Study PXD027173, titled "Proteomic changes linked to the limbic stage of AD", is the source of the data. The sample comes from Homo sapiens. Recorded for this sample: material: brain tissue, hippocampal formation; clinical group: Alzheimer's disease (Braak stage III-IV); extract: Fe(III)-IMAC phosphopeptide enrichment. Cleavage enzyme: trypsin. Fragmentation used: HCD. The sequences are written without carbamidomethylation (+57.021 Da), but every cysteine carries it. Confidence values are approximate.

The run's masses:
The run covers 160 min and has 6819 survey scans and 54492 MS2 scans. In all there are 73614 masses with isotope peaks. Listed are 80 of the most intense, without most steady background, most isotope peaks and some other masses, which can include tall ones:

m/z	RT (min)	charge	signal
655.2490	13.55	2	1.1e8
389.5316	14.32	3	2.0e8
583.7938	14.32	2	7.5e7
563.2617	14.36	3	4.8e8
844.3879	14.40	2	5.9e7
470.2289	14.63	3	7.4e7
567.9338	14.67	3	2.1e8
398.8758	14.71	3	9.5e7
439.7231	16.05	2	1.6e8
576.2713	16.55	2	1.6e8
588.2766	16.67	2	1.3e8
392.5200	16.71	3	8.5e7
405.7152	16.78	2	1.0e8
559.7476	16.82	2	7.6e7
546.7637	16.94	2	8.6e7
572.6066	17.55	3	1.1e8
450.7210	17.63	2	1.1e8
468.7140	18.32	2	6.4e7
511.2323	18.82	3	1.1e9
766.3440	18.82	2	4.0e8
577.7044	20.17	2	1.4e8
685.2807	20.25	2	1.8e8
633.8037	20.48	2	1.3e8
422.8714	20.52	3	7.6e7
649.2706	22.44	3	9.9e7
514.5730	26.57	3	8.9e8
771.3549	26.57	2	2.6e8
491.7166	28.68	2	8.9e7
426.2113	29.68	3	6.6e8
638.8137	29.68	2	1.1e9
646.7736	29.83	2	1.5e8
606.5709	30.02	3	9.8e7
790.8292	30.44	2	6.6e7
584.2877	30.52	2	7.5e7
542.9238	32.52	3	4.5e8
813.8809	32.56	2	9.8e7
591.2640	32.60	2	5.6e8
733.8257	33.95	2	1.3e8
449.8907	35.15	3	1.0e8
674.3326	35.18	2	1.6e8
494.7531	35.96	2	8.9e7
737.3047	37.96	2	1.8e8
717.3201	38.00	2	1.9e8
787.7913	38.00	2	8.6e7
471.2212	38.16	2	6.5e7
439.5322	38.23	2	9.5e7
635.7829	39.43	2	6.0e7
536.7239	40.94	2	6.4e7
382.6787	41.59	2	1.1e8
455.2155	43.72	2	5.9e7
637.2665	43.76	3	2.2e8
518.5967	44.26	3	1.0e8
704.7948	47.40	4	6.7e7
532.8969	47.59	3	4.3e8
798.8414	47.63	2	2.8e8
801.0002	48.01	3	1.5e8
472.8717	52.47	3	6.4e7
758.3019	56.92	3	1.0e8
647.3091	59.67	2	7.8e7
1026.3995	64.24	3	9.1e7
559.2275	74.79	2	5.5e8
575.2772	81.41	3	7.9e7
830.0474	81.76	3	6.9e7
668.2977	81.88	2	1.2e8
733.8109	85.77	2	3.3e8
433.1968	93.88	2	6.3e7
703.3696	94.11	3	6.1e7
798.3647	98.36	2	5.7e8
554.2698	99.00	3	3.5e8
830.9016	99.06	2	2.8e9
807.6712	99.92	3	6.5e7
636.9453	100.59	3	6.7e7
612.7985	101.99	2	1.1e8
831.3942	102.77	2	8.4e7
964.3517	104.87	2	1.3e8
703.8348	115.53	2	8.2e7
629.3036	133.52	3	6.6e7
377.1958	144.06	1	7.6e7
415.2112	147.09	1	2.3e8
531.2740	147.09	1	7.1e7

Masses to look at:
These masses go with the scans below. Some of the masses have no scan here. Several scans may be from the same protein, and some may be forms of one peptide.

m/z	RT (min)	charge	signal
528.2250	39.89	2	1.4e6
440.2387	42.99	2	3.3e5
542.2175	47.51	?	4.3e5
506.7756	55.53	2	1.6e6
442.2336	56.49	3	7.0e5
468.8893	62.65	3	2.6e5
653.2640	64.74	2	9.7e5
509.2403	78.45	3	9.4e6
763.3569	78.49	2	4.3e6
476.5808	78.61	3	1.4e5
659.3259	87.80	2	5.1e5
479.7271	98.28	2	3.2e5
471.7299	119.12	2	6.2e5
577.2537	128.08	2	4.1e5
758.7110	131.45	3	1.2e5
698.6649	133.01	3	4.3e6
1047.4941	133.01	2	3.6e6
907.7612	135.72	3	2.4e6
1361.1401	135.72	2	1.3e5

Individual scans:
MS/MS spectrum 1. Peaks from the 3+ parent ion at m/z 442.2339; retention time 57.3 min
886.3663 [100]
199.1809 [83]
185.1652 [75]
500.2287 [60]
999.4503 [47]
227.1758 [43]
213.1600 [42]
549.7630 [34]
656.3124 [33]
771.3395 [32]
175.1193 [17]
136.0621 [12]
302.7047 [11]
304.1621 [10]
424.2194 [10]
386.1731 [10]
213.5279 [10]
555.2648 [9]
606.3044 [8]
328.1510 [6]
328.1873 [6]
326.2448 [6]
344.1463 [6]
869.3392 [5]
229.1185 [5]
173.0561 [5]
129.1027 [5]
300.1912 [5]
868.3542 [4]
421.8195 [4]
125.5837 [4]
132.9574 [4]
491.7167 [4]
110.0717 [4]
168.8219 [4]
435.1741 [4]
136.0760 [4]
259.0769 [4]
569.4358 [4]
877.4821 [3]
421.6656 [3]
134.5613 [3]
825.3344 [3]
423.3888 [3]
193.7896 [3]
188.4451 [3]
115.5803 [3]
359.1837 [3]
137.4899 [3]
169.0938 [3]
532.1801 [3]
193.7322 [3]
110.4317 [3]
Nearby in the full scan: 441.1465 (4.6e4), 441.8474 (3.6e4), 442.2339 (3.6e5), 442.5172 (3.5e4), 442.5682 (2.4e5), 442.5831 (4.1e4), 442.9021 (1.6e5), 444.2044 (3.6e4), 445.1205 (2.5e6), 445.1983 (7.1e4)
Match: ILVLDDTNHER [firm]
Protein: 2',3'-cyclic-nucleotide 3'-phosphodiesterase (CNP, P09543)
Interpreted peaks:
175.1193  y1
304.1621  y2
555.2648  y4
656.3124  y5
771.3395  y6
386.1731  y6^2
886.3663  y7
999.4503  y8
500.2287  y8^2
549.7630  y9^2
606.3044  y10^2
227.1758  b2
326.2448  b3
868.3542  y7-H2O
869.3392  y7-NH3
435.1741  y7-NH3^2
491.7167  y8-NH3^2
199.1809  a2
185.1652  internal LV-CO
213.1600  internal LV
229.1185  internal LD
328.1873  internal VLD
344.1463  internal LDD
110.0717  imm H

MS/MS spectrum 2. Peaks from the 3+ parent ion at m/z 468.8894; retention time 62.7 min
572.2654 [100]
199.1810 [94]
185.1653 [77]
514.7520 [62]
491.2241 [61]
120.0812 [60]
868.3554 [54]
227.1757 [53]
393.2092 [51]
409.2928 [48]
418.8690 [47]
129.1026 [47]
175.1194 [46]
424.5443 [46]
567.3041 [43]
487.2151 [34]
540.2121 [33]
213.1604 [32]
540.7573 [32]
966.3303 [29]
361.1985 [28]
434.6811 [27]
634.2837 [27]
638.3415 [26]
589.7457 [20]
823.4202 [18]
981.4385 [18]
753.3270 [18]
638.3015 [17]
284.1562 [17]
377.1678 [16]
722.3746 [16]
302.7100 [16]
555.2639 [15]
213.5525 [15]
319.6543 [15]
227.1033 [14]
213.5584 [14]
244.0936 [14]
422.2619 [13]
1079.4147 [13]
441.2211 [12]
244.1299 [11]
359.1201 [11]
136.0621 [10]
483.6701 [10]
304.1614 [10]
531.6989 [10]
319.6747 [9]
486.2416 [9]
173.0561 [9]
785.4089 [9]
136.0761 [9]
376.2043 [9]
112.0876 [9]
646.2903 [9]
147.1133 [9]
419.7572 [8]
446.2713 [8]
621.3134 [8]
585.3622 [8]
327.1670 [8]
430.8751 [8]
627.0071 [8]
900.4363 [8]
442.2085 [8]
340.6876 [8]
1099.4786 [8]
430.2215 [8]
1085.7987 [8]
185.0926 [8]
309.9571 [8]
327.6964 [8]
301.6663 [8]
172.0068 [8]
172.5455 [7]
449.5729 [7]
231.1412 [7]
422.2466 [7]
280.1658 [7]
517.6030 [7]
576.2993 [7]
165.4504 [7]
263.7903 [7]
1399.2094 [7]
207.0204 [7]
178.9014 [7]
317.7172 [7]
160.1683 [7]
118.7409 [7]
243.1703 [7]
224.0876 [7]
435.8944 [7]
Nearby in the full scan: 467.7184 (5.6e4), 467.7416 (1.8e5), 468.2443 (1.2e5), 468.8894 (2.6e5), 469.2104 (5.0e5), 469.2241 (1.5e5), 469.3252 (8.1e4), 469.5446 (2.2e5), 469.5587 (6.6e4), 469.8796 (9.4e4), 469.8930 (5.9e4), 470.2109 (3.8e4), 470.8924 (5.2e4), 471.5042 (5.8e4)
Compared with scan 1, this peptide measures about 79.97 Da heavier. The peaks in common include scan 1's b2, y1, y2 and y4. Shifted by that mass, divided by the ion's charge: that scan's y7 to 966.3303, y8 to 1079.4147, y8^2 to 540.2121, y9^2 to 589.7457, y10^2 to 646.2903.
Match: ILVLDDT(ph)NHER [firm]
Protein: 2',3'-cyclic-nucleotide 3'-phosphodiesterase (CNP, P09543)
Interpreted peaks:
175.1194  y1
304.1614  y2
441.2211  y3
555.2639  y4
966.3303  y7
483.6701  y7^2
1079.4147  y8
540.2121  y8^2
589.7457  y9^2
646.2903  y10^2
227.1757  b2
638.3015  y5-H3PO4
319.6543  y5-H3PO4^2
753.3270  y6-H3PO4
377.1678  y6-H3PO4^2
868.3554  y7-H3PO4
434.6811  y7-H3PO4^2
981.4385  y8-H3PO4
491.2241  y8-H3PO4^2
531.6989  y8-NH3^2
540.7573  y9-H3PO4^2
199.1810  a2
112.0876  imm R-NH3

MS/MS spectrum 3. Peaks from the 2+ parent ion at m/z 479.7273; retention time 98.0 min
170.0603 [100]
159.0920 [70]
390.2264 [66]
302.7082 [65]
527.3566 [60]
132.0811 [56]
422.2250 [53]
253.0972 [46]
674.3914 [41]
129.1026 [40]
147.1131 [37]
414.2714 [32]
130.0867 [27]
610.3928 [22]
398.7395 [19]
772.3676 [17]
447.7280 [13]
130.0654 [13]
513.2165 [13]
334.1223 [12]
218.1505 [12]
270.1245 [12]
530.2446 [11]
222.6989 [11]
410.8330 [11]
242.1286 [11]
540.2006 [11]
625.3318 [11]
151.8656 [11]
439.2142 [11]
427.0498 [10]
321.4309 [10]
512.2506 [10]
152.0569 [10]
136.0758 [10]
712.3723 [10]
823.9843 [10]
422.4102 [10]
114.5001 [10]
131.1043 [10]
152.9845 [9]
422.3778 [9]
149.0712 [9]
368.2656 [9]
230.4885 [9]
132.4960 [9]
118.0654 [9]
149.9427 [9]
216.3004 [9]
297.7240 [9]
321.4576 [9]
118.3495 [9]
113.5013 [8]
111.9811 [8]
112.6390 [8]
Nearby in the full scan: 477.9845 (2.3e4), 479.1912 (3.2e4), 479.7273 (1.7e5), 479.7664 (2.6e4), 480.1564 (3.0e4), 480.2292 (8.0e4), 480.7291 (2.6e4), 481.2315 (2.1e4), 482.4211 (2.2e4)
Match: WM(ox)LT(ph)LAK [firm]
Protein: 2',3'-cyclic-nucleotide 3'-phosphodiesterase (CNP, P09543)
Interpreted peaks:
147.1131  y1
218.1505  y2
512.2506  y4
625.3318  y5
772.3676  y6
334.1223  b2
129.1026  y1-H2O
130.0867  y1-NH3
414.2714  y4-H3PO4
527.3566  y5-H3PO4
674.3914  y6-H3PO4
270.1245  b2-CH4SO
530.2446  b4-H3PO4
447.7280  precursor-CH4SO^2
159.0920  imm W

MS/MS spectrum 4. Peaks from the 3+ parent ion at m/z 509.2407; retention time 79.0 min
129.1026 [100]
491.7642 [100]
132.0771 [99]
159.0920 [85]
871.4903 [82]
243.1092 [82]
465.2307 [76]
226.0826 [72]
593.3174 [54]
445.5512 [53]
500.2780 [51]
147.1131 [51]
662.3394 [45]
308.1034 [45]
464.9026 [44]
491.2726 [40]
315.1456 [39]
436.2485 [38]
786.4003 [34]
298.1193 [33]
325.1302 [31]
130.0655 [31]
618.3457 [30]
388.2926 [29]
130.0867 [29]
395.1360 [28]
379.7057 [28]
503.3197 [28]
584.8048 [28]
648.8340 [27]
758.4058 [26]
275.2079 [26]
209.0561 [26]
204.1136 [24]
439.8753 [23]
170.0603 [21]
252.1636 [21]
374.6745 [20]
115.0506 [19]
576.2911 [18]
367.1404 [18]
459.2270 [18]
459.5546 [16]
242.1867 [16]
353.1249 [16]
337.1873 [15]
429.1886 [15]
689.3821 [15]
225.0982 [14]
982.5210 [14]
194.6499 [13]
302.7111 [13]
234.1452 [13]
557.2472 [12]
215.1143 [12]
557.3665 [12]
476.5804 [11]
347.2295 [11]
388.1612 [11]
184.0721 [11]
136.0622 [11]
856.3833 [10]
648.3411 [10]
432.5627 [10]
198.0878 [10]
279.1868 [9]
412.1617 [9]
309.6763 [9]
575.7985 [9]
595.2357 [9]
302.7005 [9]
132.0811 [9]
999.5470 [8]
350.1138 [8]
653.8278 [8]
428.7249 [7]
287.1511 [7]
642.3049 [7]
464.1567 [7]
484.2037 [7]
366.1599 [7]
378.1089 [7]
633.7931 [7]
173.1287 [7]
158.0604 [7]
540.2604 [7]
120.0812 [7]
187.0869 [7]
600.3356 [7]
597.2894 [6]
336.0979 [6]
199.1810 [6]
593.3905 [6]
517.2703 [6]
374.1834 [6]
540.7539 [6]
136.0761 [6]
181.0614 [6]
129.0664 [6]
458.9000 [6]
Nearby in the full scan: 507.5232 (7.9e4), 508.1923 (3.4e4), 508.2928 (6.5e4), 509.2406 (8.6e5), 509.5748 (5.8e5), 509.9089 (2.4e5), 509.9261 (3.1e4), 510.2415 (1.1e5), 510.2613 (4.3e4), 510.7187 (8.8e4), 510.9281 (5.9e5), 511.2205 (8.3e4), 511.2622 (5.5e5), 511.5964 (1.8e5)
Match: NQWQLS(ph)ADDLKK [firm]
Protein: 2',3'-cyclic-nucleotide 3'-phosphodiesterase (CNP, P09543)
Interpreted peaks:
147.1131  y1
275.2079  y2
388.2926  y3
194.6499  y3^2
503.3197  y4
252.1636  y4^2
618.3457  y5
309.6763  y5^2
689.3821  y6
856.3833  y7
642.3049  y10^2
243.1092  b2
429.1886  b3
557.2472  b4
129.1026  y1-H2O
130.0867  y1-NH3
600.3356  y5-H2O
758.4058  y7-H3PO4
379.7057  y7-H3PO4^2
871.4903  y8-H3PO4
436.2485  y8-H3PO4^2
999.5470  y9-H3PO4
500.2780  y9-H3PO4^2
540.2604  y9-H2O^2
540.7539  y9-NH3^2
593.3174  y10-H3PO4^2
633.7931  y10-NH3^2
225.0982  b2-H2O
226.0826  b2-NH3
412.1617  b3-NH3
215.1143  a2
476.5804  precursor-H3PO4^3
159.0920  imm W

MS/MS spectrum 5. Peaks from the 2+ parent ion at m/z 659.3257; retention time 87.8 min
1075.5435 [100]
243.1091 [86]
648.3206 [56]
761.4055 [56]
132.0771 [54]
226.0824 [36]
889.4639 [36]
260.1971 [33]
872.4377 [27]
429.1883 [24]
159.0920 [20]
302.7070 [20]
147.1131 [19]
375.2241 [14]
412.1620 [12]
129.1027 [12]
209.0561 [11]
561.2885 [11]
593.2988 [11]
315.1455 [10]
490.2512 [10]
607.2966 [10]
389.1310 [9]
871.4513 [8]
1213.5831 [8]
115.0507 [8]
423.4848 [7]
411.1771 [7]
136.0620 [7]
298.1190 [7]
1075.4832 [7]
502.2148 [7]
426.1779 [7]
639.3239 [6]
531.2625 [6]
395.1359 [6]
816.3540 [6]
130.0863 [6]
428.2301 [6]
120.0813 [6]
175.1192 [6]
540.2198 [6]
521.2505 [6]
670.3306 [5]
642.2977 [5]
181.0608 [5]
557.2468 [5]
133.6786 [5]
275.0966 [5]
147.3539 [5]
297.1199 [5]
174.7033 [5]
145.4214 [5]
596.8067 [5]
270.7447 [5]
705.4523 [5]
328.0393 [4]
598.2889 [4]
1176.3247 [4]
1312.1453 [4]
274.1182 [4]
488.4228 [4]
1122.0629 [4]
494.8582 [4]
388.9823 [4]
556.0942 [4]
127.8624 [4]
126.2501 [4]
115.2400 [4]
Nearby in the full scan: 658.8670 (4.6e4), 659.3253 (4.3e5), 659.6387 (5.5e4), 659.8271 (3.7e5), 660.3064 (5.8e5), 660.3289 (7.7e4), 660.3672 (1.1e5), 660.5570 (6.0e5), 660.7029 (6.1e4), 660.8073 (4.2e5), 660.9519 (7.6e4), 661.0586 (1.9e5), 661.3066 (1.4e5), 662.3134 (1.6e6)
Against scan 4, the neutral mass is about 208.06 Da lighter. Recurring here: that scan's b2, b3, b4 and y1. Moved by the same mass: that scan's y7 to 648.3206 (y6 here).
Match: NQWQLSADDLK [firm]
Protein: 2',3'-cyclic-nucleotide 3'-phosphodiesterase (CNP, P09543)
Interpreted peaks:
147.1131  y1
260.1971  y2
375.2241  y3
490.2512  y4
561.2885  y5
648.3206  y6
761.4055  y7
889.4639  y8
1075.5435  y9
243.1091  b2
429.1883  b3
557.2468  b4
670.3306  b5
129.1027  y1-H2O
130.0863  y1-NH3
871.4513  y8-H2O
872.4377  y8-NH3
593.2988  y10-H2O^2
226.0824  b2-NH3
411.1771  b3-H2O
412.1620  b3-NH3
540.2198  b4-NH3
315.1455  internal QW
389.1310  internal SADD
428.2301  internal WQL
159.0920  imm W

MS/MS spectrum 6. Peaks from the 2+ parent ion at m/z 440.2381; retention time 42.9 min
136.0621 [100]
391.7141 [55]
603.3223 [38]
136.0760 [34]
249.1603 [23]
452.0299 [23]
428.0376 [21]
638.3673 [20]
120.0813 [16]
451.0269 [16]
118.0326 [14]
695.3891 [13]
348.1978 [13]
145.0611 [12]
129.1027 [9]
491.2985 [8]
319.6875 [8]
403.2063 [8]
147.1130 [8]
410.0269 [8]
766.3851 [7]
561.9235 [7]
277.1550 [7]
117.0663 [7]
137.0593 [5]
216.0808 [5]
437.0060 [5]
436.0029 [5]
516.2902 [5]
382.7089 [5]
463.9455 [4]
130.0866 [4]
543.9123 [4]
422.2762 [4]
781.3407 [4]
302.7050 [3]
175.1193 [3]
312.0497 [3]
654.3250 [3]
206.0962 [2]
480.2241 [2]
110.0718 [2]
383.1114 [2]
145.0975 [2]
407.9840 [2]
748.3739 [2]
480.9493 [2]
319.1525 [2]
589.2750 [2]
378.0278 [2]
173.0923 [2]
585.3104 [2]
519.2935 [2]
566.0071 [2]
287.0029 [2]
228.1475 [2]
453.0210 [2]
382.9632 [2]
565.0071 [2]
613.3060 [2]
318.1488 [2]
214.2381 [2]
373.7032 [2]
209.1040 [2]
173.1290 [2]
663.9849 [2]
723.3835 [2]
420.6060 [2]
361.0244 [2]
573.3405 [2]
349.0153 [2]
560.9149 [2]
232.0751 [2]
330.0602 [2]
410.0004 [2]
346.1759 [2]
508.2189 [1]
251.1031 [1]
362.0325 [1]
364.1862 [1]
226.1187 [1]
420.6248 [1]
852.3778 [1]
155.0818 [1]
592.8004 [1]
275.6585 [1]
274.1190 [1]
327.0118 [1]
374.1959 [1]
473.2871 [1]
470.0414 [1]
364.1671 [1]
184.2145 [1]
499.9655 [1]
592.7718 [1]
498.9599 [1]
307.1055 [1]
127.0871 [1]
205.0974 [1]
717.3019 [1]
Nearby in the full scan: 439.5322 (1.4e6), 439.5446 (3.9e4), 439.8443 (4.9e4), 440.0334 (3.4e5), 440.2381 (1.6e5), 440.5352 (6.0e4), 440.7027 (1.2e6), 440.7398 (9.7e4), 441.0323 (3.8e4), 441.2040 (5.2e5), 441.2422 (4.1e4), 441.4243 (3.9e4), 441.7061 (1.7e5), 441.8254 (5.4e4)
Match: LYSLGNGR [firm]
Protein: 2',3'-cyclic-nucleotide 3'-phosphodiesterase (CNP, P09543)
Interpreted peaks:
175.1193  y1
403.2063  y4
516.2902  y5
603.3223  y6
766.3851  y7
277.1550  b2
364.1862  b3
585.3104  y6-H2O
748.3739  y7-H2O
346.1759  b3-H2O
249.1603  a2
136.0760  imm Y

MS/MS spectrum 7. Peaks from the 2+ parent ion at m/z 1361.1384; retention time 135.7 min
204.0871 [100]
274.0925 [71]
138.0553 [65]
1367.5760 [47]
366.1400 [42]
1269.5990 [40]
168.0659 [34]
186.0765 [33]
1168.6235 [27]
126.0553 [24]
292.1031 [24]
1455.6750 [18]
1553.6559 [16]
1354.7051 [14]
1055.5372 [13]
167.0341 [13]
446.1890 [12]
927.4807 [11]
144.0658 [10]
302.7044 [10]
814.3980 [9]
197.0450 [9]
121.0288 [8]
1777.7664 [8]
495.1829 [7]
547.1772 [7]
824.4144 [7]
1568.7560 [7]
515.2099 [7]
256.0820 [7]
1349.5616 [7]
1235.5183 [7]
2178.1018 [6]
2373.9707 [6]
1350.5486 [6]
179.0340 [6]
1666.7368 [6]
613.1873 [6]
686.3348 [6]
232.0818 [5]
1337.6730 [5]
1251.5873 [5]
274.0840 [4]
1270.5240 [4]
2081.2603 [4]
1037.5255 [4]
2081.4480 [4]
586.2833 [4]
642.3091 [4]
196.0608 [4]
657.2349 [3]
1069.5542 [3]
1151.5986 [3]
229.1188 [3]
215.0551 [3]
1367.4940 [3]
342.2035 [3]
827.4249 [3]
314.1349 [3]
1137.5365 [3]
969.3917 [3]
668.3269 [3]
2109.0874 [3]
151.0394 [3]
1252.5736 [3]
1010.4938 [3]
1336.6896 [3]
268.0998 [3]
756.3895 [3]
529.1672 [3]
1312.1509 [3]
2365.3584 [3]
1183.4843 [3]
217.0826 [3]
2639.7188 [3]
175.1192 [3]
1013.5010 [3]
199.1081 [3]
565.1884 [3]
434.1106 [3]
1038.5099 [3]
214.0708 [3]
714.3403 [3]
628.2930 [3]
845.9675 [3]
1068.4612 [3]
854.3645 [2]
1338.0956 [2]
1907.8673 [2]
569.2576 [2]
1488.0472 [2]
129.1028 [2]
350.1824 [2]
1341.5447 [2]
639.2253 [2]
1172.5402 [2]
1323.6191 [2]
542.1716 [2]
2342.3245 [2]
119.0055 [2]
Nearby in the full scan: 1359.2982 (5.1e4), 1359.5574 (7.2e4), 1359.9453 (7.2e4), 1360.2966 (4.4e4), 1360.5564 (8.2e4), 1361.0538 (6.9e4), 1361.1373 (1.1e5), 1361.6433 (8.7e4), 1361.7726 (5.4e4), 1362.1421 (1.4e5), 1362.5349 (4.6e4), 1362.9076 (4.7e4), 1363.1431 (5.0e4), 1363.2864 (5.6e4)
Match: VELSEQQLQLWPSDVDKLS(ph)PTDN [firm]
Protein: 2',3'-cyclic-nucleotide 3'-phosphodiesterase (CNP, P09543)
Interpreted peaks:
446.1890  y4
613.1873  y5
854.3645  y7
969.3917  y8
1068.4612  y9
1183.4843  y10
1270.5240  y11
1367.5760  y12
1553.6559  y13
1666.7368  y14
1907.8673  y16
229.1188  b2
342.2035  b3
686.3348  b6
814.3980  b7
927.4807  b8
1055.5372  b9
1168.6235  b10
1354.7051  b11
2109.0874  b18
515.2099  y5-H3PO4
628.2930  y6-H3PO4
756.3895  y7-H3PO4
1172.5402  y11-H3PO4
1269.5990  y12-H3PO4
1349.5616  y12-H2O
1350.5486  y12-NH3
1455.6750  y13-H3PO4
1568.7560  y14-H3PO4
1777.7664  y15-NH3
668.3269  b6-H2O
1037.5255  b9-H2O
1038.5099  b9-NH3
1151.5986  b10-NH3
1336.6896  b11-H2O
1337.6730  b11-NH3
2178.1018  b19-H3PO4
1312.1509  precursor-H3PO4^2
314.1349  internal PTD
642.3091  internal PSDVDK

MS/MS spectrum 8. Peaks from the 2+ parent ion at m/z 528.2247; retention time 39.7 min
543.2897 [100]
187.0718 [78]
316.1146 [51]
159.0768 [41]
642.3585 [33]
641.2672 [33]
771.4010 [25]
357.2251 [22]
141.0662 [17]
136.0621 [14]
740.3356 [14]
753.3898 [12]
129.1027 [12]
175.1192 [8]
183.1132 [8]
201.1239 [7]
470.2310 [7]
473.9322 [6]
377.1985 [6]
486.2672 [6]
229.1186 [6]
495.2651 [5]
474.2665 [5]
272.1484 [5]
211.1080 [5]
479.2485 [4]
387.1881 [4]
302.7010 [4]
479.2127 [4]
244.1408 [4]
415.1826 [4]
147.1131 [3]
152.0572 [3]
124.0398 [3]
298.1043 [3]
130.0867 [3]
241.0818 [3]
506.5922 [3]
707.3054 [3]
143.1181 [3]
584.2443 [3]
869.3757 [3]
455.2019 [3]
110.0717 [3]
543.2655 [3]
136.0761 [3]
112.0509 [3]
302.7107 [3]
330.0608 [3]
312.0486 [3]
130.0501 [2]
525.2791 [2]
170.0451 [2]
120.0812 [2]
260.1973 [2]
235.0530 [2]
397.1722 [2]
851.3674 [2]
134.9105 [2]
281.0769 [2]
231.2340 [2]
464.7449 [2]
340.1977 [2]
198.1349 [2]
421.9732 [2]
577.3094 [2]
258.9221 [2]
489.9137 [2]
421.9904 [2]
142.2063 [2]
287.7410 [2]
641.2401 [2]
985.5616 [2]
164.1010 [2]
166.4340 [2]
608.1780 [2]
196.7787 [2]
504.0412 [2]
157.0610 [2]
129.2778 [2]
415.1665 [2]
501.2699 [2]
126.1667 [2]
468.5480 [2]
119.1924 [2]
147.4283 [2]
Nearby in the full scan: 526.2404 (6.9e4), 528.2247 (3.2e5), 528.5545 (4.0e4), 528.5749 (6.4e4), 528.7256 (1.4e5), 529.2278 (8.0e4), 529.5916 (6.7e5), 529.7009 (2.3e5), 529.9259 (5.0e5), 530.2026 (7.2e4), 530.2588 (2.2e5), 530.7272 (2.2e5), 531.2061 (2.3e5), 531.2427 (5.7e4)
Match: GEEVGELS(ph)R [firm]
Protein: 2',3'-cyclic-nucleotide 3'-phosphodiesterase (CNP, P09543)
Interpreted peaks:
175.1192  y1
455.2019  y3
584.2443  y4
641.2672  y5
740.3356  y6
869.3757  y7
187.0718  b2
316.1146  b3
415.1826  b4
244.1408  y2-H3PO4
357.2251  y3-H3PO4
486.2672  y4-H3PO4
543.2897  y5-H3PO4
272.1484  y5-H3PO4^2
642.3585  y6-H3PO4
771.4010  y7-H3PO4
851.3674  y7-H2O
298.1043  b3-H2O
397.1722  b4-H2O
159.0768  a2
387.1881  a4
201.1239  internal EV-CO
211.1080  internal EV-H2O
229.1186  internal EV

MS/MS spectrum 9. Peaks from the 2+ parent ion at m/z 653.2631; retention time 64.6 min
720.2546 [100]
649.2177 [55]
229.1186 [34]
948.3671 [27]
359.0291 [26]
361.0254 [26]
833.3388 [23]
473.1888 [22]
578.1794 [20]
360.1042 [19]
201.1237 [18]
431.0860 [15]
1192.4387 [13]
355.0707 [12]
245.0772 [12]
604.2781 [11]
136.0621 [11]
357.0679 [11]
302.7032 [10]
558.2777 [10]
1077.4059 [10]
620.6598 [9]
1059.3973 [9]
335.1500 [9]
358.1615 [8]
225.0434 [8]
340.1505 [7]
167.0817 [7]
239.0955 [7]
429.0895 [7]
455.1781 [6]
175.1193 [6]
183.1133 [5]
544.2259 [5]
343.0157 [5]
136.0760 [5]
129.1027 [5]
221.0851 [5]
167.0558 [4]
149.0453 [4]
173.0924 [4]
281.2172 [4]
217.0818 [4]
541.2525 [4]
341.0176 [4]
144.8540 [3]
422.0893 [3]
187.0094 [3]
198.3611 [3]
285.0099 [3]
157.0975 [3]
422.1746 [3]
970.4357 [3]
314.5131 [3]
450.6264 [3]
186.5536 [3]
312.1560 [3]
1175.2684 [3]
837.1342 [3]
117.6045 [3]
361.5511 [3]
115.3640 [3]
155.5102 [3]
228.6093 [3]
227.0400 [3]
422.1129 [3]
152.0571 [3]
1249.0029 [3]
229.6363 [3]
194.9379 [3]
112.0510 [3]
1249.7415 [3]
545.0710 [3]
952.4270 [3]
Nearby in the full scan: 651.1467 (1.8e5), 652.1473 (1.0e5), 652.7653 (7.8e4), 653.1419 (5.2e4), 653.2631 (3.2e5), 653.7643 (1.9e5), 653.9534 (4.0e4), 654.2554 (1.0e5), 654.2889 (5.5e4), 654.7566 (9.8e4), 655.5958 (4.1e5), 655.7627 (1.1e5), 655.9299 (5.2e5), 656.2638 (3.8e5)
Match: LDEDLAAY(ph)CR [firm]
Protein: 2',3'-cyclic-nucleotide 3'-phosphodiesterase (CNP, P09543)
Interpreted peaks:
175.1193  y1
335.1500  y2
578.1794  y3
649.2177  y4
720.2546  y5
833.3388  y6
948.3671  y7
1077.4059  y8
1192.4387  y9
229.1186  b2
358.1615  b3
473.1888  b4
1059.3973  y8-H2O
340.1505  b3-H2O
455.1781  b4-H2O
201.1237  a2
604.2781  precursor-H3PO4^2
217.0818  internal DE-CO
245.0772  internal DE
360.1042  internal DED
136.0760  imm Y

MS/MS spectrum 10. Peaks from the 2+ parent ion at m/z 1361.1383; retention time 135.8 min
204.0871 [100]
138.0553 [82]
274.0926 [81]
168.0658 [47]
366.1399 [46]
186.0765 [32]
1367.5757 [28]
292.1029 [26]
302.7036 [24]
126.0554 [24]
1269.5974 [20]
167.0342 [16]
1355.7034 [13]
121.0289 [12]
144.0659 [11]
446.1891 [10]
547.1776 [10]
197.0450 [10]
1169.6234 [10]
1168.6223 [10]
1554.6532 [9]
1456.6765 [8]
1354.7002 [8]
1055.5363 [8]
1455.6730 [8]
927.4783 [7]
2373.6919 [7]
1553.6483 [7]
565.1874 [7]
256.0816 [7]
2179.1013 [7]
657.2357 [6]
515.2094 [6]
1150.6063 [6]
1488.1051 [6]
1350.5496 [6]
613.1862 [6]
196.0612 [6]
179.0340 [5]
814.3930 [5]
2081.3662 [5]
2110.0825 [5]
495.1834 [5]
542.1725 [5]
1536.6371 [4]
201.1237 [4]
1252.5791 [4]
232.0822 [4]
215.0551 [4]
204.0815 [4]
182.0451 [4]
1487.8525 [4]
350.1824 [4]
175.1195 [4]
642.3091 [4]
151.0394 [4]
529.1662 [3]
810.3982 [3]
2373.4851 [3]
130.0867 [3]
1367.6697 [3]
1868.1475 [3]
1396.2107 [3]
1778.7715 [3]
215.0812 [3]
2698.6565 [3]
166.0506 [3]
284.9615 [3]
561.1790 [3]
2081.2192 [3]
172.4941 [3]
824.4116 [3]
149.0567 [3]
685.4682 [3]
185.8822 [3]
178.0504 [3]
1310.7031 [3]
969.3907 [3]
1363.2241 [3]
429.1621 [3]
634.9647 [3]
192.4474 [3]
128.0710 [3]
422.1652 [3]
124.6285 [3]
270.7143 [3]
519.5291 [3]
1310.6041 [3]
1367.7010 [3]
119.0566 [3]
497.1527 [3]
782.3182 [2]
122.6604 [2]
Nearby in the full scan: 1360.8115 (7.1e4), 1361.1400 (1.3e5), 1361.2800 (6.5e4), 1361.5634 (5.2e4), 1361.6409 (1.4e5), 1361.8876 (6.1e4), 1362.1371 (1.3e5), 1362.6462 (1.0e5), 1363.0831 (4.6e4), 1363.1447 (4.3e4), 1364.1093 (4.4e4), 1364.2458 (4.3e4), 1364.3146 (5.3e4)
Same precursor as scan 7 and at about the same time. Recurring here: scan 7's b9, b10, b11, y4, y5, y8, y12 and y13.
Match: VELSEQQLQLWPSDVDKLS(ph)PTDN [good]
Protein: 2',3'-cyclic-nucleotide 3'-phosphodiesterase (CNP, P09543)
Interpreted peaks:
446.1891  y4
613.1862  y5
969.3907  y8
1367.5757  y12
1553.6483  y13
814.3930  b7
927.4783  b8
1055.5363  b9
1168.6223  b10
1354.7002  b11
429.1621  y4-NH3
515.2094  y5-H3PO4
1269.5974  y12-H3PO4
1350.5496  y12-NH3
1455.6730  y13-H3PO4
1536.6371  y13-NH3
1150.6063  b10-H2O
201.1237  a2
1169.6234  b10 M+1
1355.7034  b11 M+1
1456.6765  y13-H3PO4 M+1
1554.6532  y13 M+1

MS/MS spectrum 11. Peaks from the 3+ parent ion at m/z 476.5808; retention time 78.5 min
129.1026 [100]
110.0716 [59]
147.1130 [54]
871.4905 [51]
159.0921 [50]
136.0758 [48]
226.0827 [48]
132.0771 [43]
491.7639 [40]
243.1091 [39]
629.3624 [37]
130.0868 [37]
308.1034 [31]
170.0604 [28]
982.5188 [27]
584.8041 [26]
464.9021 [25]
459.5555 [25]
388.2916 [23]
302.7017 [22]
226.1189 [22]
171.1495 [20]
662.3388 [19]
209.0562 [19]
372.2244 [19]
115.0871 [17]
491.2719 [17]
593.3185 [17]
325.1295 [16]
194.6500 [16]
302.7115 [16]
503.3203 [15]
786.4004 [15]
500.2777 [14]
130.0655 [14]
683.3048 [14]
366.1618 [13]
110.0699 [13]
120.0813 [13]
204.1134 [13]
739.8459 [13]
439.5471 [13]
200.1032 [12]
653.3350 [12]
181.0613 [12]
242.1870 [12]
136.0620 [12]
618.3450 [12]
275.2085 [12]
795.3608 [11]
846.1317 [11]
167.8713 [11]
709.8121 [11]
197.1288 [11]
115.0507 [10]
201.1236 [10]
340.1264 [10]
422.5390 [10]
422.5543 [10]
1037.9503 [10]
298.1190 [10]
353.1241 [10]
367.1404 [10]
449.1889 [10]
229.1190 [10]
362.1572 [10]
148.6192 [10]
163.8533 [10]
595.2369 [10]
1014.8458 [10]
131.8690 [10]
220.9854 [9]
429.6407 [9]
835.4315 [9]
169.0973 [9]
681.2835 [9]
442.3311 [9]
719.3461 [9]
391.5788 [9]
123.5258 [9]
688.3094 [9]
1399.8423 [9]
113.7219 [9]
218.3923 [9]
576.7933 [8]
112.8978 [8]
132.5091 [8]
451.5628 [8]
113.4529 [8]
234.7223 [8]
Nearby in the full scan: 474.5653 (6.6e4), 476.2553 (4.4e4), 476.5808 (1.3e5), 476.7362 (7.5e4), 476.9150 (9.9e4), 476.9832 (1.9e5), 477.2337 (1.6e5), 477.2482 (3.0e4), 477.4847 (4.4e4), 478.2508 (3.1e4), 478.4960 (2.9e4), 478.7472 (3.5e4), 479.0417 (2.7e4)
Against scan 4, the neutral mass is about 97.98 Da lighter. Recurring here: scan 4's b2, y1, y2, y3, y3^2, y4 and y5. Shifted by that mass, divided by the ion's charge: that scan's y10^2 to 593.3185.
Match: NQWQLS(-h2o)ADDLKK [good]
Protein: 2',3'-cyclic-nucleotide 3'-phosphodiesterase (CNP, P09543)
Interpreted peaks:
147.1130  y1
275.2085  y2
388.2916  y3
194.6500  y3^2
503.3203  y4
618.3450  y5
871.4905  y8
500.2777  y9^2
593.3185  y10^2
243.1091  b2
129.1026  y1-H2O
130.0868  y1-NH3
982.5188  y9-NH3
491.2719  y9-H2O^2
491.7639  y9-NH3^2
584.8041  y10-NH3^2
226.0827  b2-NH3
159.0921  imm W

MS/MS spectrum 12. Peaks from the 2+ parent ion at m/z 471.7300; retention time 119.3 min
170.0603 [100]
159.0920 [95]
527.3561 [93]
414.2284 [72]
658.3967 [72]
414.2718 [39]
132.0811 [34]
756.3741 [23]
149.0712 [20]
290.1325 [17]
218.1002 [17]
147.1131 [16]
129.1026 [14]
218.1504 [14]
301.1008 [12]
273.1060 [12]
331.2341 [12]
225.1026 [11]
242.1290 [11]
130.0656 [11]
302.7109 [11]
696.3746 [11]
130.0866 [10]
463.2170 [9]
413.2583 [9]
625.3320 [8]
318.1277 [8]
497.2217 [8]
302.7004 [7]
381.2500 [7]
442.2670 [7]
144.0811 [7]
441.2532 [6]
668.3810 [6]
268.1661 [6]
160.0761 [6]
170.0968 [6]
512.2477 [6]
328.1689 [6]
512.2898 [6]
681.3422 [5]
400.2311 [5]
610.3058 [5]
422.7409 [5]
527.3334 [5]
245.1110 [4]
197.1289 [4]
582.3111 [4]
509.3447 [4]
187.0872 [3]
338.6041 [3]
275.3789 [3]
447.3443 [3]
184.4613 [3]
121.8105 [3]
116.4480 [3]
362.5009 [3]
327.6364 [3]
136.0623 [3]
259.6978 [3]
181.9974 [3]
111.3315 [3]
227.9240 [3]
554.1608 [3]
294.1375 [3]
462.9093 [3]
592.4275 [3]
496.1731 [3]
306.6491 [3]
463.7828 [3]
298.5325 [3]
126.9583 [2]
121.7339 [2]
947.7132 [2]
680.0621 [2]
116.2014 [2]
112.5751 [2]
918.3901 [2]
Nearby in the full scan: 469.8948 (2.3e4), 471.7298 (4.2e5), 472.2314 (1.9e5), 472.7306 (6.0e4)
Relative to scan 3, this peptide measures about 15.99 Da lighter. The peaks in common include scan 3's y1, y2, y4 and y5. Moved by the same mass: that scan's b2 to 318.1277, y6 to 756.3741.
Match: WMLT(ph)LAK [firm]
Protein: 2',3'-cyclic-nucleotide 3'-phosphodiesterase (CNP, P09543)
Interpreted peaks:
147.1131  y1
218.1504  y2
331.2341  y3
512.2477  y4
625.3320  y5
756.3741  y6
318.1277  b2
129.1026  y1-H2O
130.0866  y1-NH3
414.2718  y4-H3PO4
527.3561  y5-H3PO4
658.3967  y6-H3PO4
290.1325  a2
422.7409  precursor-H3PO4^2
463.2170  precursor-NH3^2
159.0920  imm W

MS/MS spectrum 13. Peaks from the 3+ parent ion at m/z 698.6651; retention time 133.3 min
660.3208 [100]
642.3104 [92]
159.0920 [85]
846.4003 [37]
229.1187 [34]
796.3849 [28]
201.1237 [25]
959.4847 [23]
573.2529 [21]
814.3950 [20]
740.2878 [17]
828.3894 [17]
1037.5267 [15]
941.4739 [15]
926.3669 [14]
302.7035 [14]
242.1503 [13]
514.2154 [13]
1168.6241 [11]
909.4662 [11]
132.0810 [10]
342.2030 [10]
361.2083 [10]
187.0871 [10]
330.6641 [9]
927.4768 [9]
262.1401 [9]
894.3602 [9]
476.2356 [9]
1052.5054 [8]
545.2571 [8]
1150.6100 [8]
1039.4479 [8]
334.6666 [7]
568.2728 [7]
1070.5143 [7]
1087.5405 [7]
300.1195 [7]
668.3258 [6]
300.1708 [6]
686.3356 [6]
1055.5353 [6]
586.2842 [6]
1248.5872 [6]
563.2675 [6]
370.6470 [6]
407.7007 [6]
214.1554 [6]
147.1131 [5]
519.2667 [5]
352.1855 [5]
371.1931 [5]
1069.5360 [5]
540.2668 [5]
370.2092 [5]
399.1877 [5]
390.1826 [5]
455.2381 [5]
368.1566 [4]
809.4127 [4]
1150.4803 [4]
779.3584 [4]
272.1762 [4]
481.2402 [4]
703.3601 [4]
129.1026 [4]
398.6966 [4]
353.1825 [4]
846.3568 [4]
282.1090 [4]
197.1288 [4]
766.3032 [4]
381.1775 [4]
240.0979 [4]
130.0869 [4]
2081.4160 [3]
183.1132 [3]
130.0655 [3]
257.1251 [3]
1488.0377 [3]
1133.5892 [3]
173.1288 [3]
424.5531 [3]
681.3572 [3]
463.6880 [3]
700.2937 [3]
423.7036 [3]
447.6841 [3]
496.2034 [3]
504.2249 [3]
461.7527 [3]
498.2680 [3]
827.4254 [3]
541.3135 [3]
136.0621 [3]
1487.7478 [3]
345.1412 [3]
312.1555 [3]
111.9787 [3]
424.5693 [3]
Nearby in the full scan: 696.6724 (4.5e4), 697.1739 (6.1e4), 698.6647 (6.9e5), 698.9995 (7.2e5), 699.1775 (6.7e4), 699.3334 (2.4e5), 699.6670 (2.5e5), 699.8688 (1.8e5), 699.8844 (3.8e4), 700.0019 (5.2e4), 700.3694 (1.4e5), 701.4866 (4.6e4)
Match: VELS(ph)EQQLQLWPSDVDK [firm]
Protein: 2',3'-cyclic-nucleotide 3'-phosphodiesterase (CNP, P09543)
Interpreted peaks:
147.1131  y1
262.1401  y2
361.2083  y3
476.2356  y4
563.2675  y5
660.3208  y6
330.6641  y6^2
846.4003  y7
423.7036  y7^2
959.4847  y8
1087.5405  y9
229.1187  b2
342.2030  b3
766.3032  b6
894.3602  b7
1248.5872  b10
129.1026  y1-H2O
130.0869  y1-NH3
545.2571  y5-H2O
642.3104  y6-H2O
828.3894  y7-H2O
941.4739  y8-H2O
1069.5360  y9-H2O
1070.5143  y9-NH3
540.2668  b5-H3PO4
668.3258  b6-H3PO4
796.3849  b7-H3PO4
909.4662  b8-H3PO4
1037.5267  b9-H3PO4
1150.6100  b10-H3PO4
201.1237  a2
214.1554  internal QL-CO
242.1503  internal QL
257.1251  internal QQ
272.1762  internal LW-CO
282.1090  internal PSD-H2O
300.1195  internal PSD
300.1708  internal LW
370.2092  internal QQL
399.1877  internal PSDV
498.2680  internal QQLQ
514.2154  internal PSDVD
541.3135  internal LQLW
159.0920  imm W

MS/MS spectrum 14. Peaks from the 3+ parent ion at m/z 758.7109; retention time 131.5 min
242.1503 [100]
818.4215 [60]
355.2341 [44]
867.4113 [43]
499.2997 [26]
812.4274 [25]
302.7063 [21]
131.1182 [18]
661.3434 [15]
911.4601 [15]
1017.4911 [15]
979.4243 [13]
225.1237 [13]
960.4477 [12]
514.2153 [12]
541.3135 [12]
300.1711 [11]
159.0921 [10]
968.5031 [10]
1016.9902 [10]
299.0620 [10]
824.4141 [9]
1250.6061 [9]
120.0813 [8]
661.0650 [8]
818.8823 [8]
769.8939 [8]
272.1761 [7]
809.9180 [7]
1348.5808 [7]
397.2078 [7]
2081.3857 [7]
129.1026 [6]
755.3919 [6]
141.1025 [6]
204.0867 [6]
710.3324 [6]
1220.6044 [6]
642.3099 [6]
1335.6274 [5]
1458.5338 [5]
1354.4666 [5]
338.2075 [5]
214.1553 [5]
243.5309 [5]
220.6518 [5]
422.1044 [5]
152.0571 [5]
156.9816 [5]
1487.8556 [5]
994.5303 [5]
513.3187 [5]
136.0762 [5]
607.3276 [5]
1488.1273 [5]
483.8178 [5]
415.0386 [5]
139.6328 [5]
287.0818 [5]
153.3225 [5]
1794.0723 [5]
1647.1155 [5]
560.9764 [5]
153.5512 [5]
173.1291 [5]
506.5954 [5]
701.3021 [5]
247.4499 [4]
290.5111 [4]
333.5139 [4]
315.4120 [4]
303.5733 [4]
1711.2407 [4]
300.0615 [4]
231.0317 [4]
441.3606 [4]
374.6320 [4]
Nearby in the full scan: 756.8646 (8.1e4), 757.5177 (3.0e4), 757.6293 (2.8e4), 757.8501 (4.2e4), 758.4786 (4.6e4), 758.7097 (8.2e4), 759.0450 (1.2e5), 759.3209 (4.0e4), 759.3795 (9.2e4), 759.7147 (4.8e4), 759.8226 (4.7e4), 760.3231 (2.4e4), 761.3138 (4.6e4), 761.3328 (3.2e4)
Match: LQLWPSDVDKLS(ph)PTDNLPR [firm]
Protein: 2',3'-cyclic-nucleotide 3'-phosphodiesterase (CNP, P09543)
Interpreted peaks:
499.2997  y4
812.4274  y7
979.4243  y8
1220.6044  y10
1335.6274  y11
818.8823  y14^2
867.4113  y15^2
960.4477  y16^2
1016.9902  y17^2
242.1503  b2
355.2341  b3
541.3135  b4
994.5303  y9-H3PO4
769.8939  y14-H3PO4^2
818.4215  y15-H3PO4^2
911.4601  y16-H3PO4^2
225.1237  b2-NH3
338.2075  b3-NH3
214.1553  a2
513.3187  a4
272.1761  internal LW-CO
300.1711  internal LW
514.2153  internal PSDVD
642.3099  internal PSDVDK
159.0921  imm W
1017.4911  y17^2 M+1

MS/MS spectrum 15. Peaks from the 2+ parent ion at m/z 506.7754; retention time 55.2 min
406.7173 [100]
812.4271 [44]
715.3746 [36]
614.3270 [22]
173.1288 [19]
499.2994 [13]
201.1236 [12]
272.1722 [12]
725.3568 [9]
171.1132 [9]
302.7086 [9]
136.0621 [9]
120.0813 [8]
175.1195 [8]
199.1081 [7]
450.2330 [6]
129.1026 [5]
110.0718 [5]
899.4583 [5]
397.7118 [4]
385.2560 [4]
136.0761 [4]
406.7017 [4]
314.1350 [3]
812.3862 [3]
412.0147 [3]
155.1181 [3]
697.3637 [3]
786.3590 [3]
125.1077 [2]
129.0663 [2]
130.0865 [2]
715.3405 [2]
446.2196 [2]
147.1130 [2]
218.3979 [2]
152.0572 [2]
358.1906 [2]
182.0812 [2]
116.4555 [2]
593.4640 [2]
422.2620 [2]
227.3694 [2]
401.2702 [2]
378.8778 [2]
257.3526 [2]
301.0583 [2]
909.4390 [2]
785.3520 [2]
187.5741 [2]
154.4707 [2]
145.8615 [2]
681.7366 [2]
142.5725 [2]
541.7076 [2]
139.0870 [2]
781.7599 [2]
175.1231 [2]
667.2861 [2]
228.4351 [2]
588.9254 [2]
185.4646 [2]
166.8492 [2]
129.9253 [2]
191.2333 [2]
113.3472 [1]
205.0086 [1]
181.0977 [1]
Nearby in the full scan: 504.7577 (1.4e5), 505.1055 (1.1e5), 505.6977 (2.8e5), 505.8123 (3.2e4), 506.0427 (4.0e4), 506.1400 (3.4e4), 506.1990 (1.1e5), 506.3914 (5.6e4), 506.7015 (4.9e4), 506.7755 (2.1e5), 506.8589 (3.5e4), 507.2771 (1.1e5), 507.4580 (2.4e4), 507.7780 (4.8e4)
Match: LSPTDNLPR [firm]
Protein: 2',3'-cyclic-nucleotide 3'-phosphodiesterase (CNP, P09543)
Interpreted peaks:
175.1195  y1
272.1722  y2
385.2560  y3
499.2994  y4
614.3270  y5
715.3746  y6
358.1906  y6^2
812.4271  y7
406.7173  y7^2
899.4583  y8
450.2330  y8^2
201.1236  b2
697.3637  y6-H2O
397.7118  y7-H2O^2
173.1288  a2
171.1132  internal PT-CO
181.0977  internal PT-H2O
199.1081  internal PT
314.1350  internal PTD

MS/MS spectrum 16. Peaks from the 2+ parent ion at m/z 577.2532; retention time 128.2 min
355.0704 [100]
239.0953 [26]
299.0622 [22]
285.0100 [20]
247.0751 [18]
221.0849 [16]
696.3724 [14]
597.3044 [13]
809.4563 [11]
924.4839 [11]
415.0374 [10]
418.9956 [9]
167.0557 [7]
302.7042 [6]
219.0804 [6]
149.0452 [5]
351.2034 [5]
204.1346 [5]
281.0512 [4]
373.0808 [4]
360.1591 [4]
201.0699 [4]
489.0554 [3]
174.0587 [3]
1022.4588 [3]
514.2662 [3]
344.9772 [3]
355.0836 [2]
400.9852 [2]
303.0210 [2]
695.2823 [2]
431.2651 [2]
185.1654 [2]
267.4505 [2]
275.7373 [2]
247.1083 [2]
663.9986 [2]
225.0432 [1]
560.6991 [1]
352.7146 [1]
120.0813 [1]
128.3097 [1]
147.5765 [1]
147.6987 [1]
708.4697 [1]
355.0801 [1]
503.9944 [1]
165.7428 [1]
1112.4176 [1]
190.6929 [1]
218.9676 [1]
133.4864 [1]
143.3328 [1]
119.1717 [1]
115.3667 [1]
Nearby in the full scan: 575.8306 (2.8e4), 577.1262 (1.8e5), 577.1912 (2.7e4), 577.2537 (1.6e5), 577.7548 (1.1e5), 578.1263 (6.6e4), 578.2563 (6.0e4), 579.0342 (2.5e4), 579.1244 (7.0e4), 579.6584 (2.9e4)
Match: MDLVT(ph)YFGK [firm]
Protein: 2',3'-cyclic-nucleotide 3'-phosphodiesterase (CNP, P09543)
Interpreted peaks:
204.1346  y2
351.2034  y3
514.2662  y4
695.2823  y5
1022.4588  y8
247.0751  b2
360.1591  b3
597.3044  y5-H3PO4
696.3724  y6-H3PO4
809.4563  y7-H3PO4
924.4839  y8-H3PO4
219.0804  a2
120.0813  imm F

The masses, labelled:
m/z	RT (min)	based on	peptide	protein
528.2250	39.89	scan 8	GEEVGELS(ph)R	CNP
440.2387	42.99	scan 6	LYSLGNGR	CNP
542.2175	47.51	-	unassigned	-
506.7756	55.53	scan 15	LSPTDNLPR	CNP
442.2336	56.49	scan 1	ILVLDDTNHER	CNP
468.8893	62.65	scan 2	ILVLDDT(ph)NHER	CNP
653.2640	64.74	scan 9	LDEDLAAY(ph)CR	CNP
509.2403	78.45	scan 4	NQWQLS(ph)ADDLKK	CNP
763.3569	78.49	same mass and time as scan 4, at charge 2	NQWQLS(ph)ADDLKK	CNP
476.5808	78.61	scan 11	NQWQLS(-h2o)ADDLKK	CNP
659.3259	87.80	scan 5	NQWQLSADDLK	CNP
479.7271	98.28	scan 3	WM(ox)LT(ph)LAK	CNP
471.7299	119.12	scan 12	WMLT(ph)LAK	CNP
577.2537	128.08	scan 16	MDLVT(ph)YFGK	CNP
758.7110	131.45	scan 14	LQLWPSDVDKLS(ph)PTDNLPR	CNP
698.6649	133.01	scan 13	VELS(ph)EQQLQLWPSDVDK	CNP
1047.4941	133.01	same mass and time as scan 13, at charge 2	VELS(ph)EQQLQLWPSDVDK	CNP
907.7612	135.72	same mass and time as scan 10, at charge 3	VELSEQQLQLWPSDVDKLS(ph)PTDN	CNP
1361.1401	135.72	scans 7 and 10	VELSEQQLQLWPSDVDKLS(ph)PTDN	CNP

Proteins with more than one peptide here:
- Scans 1, 2, 3, 4, 5, 6, 7, 8, 9, 10, 11, 12, 13, 14, 15 and 16: 12 peptides of 2',3'-cyclic-nucleotide 3'-phosphodiesterase (CNP, P09543). These scans cover residues 103-112, 118-128, 165-176, 236-244, 300-325, 361-369 and 372-386 of its 421 residues.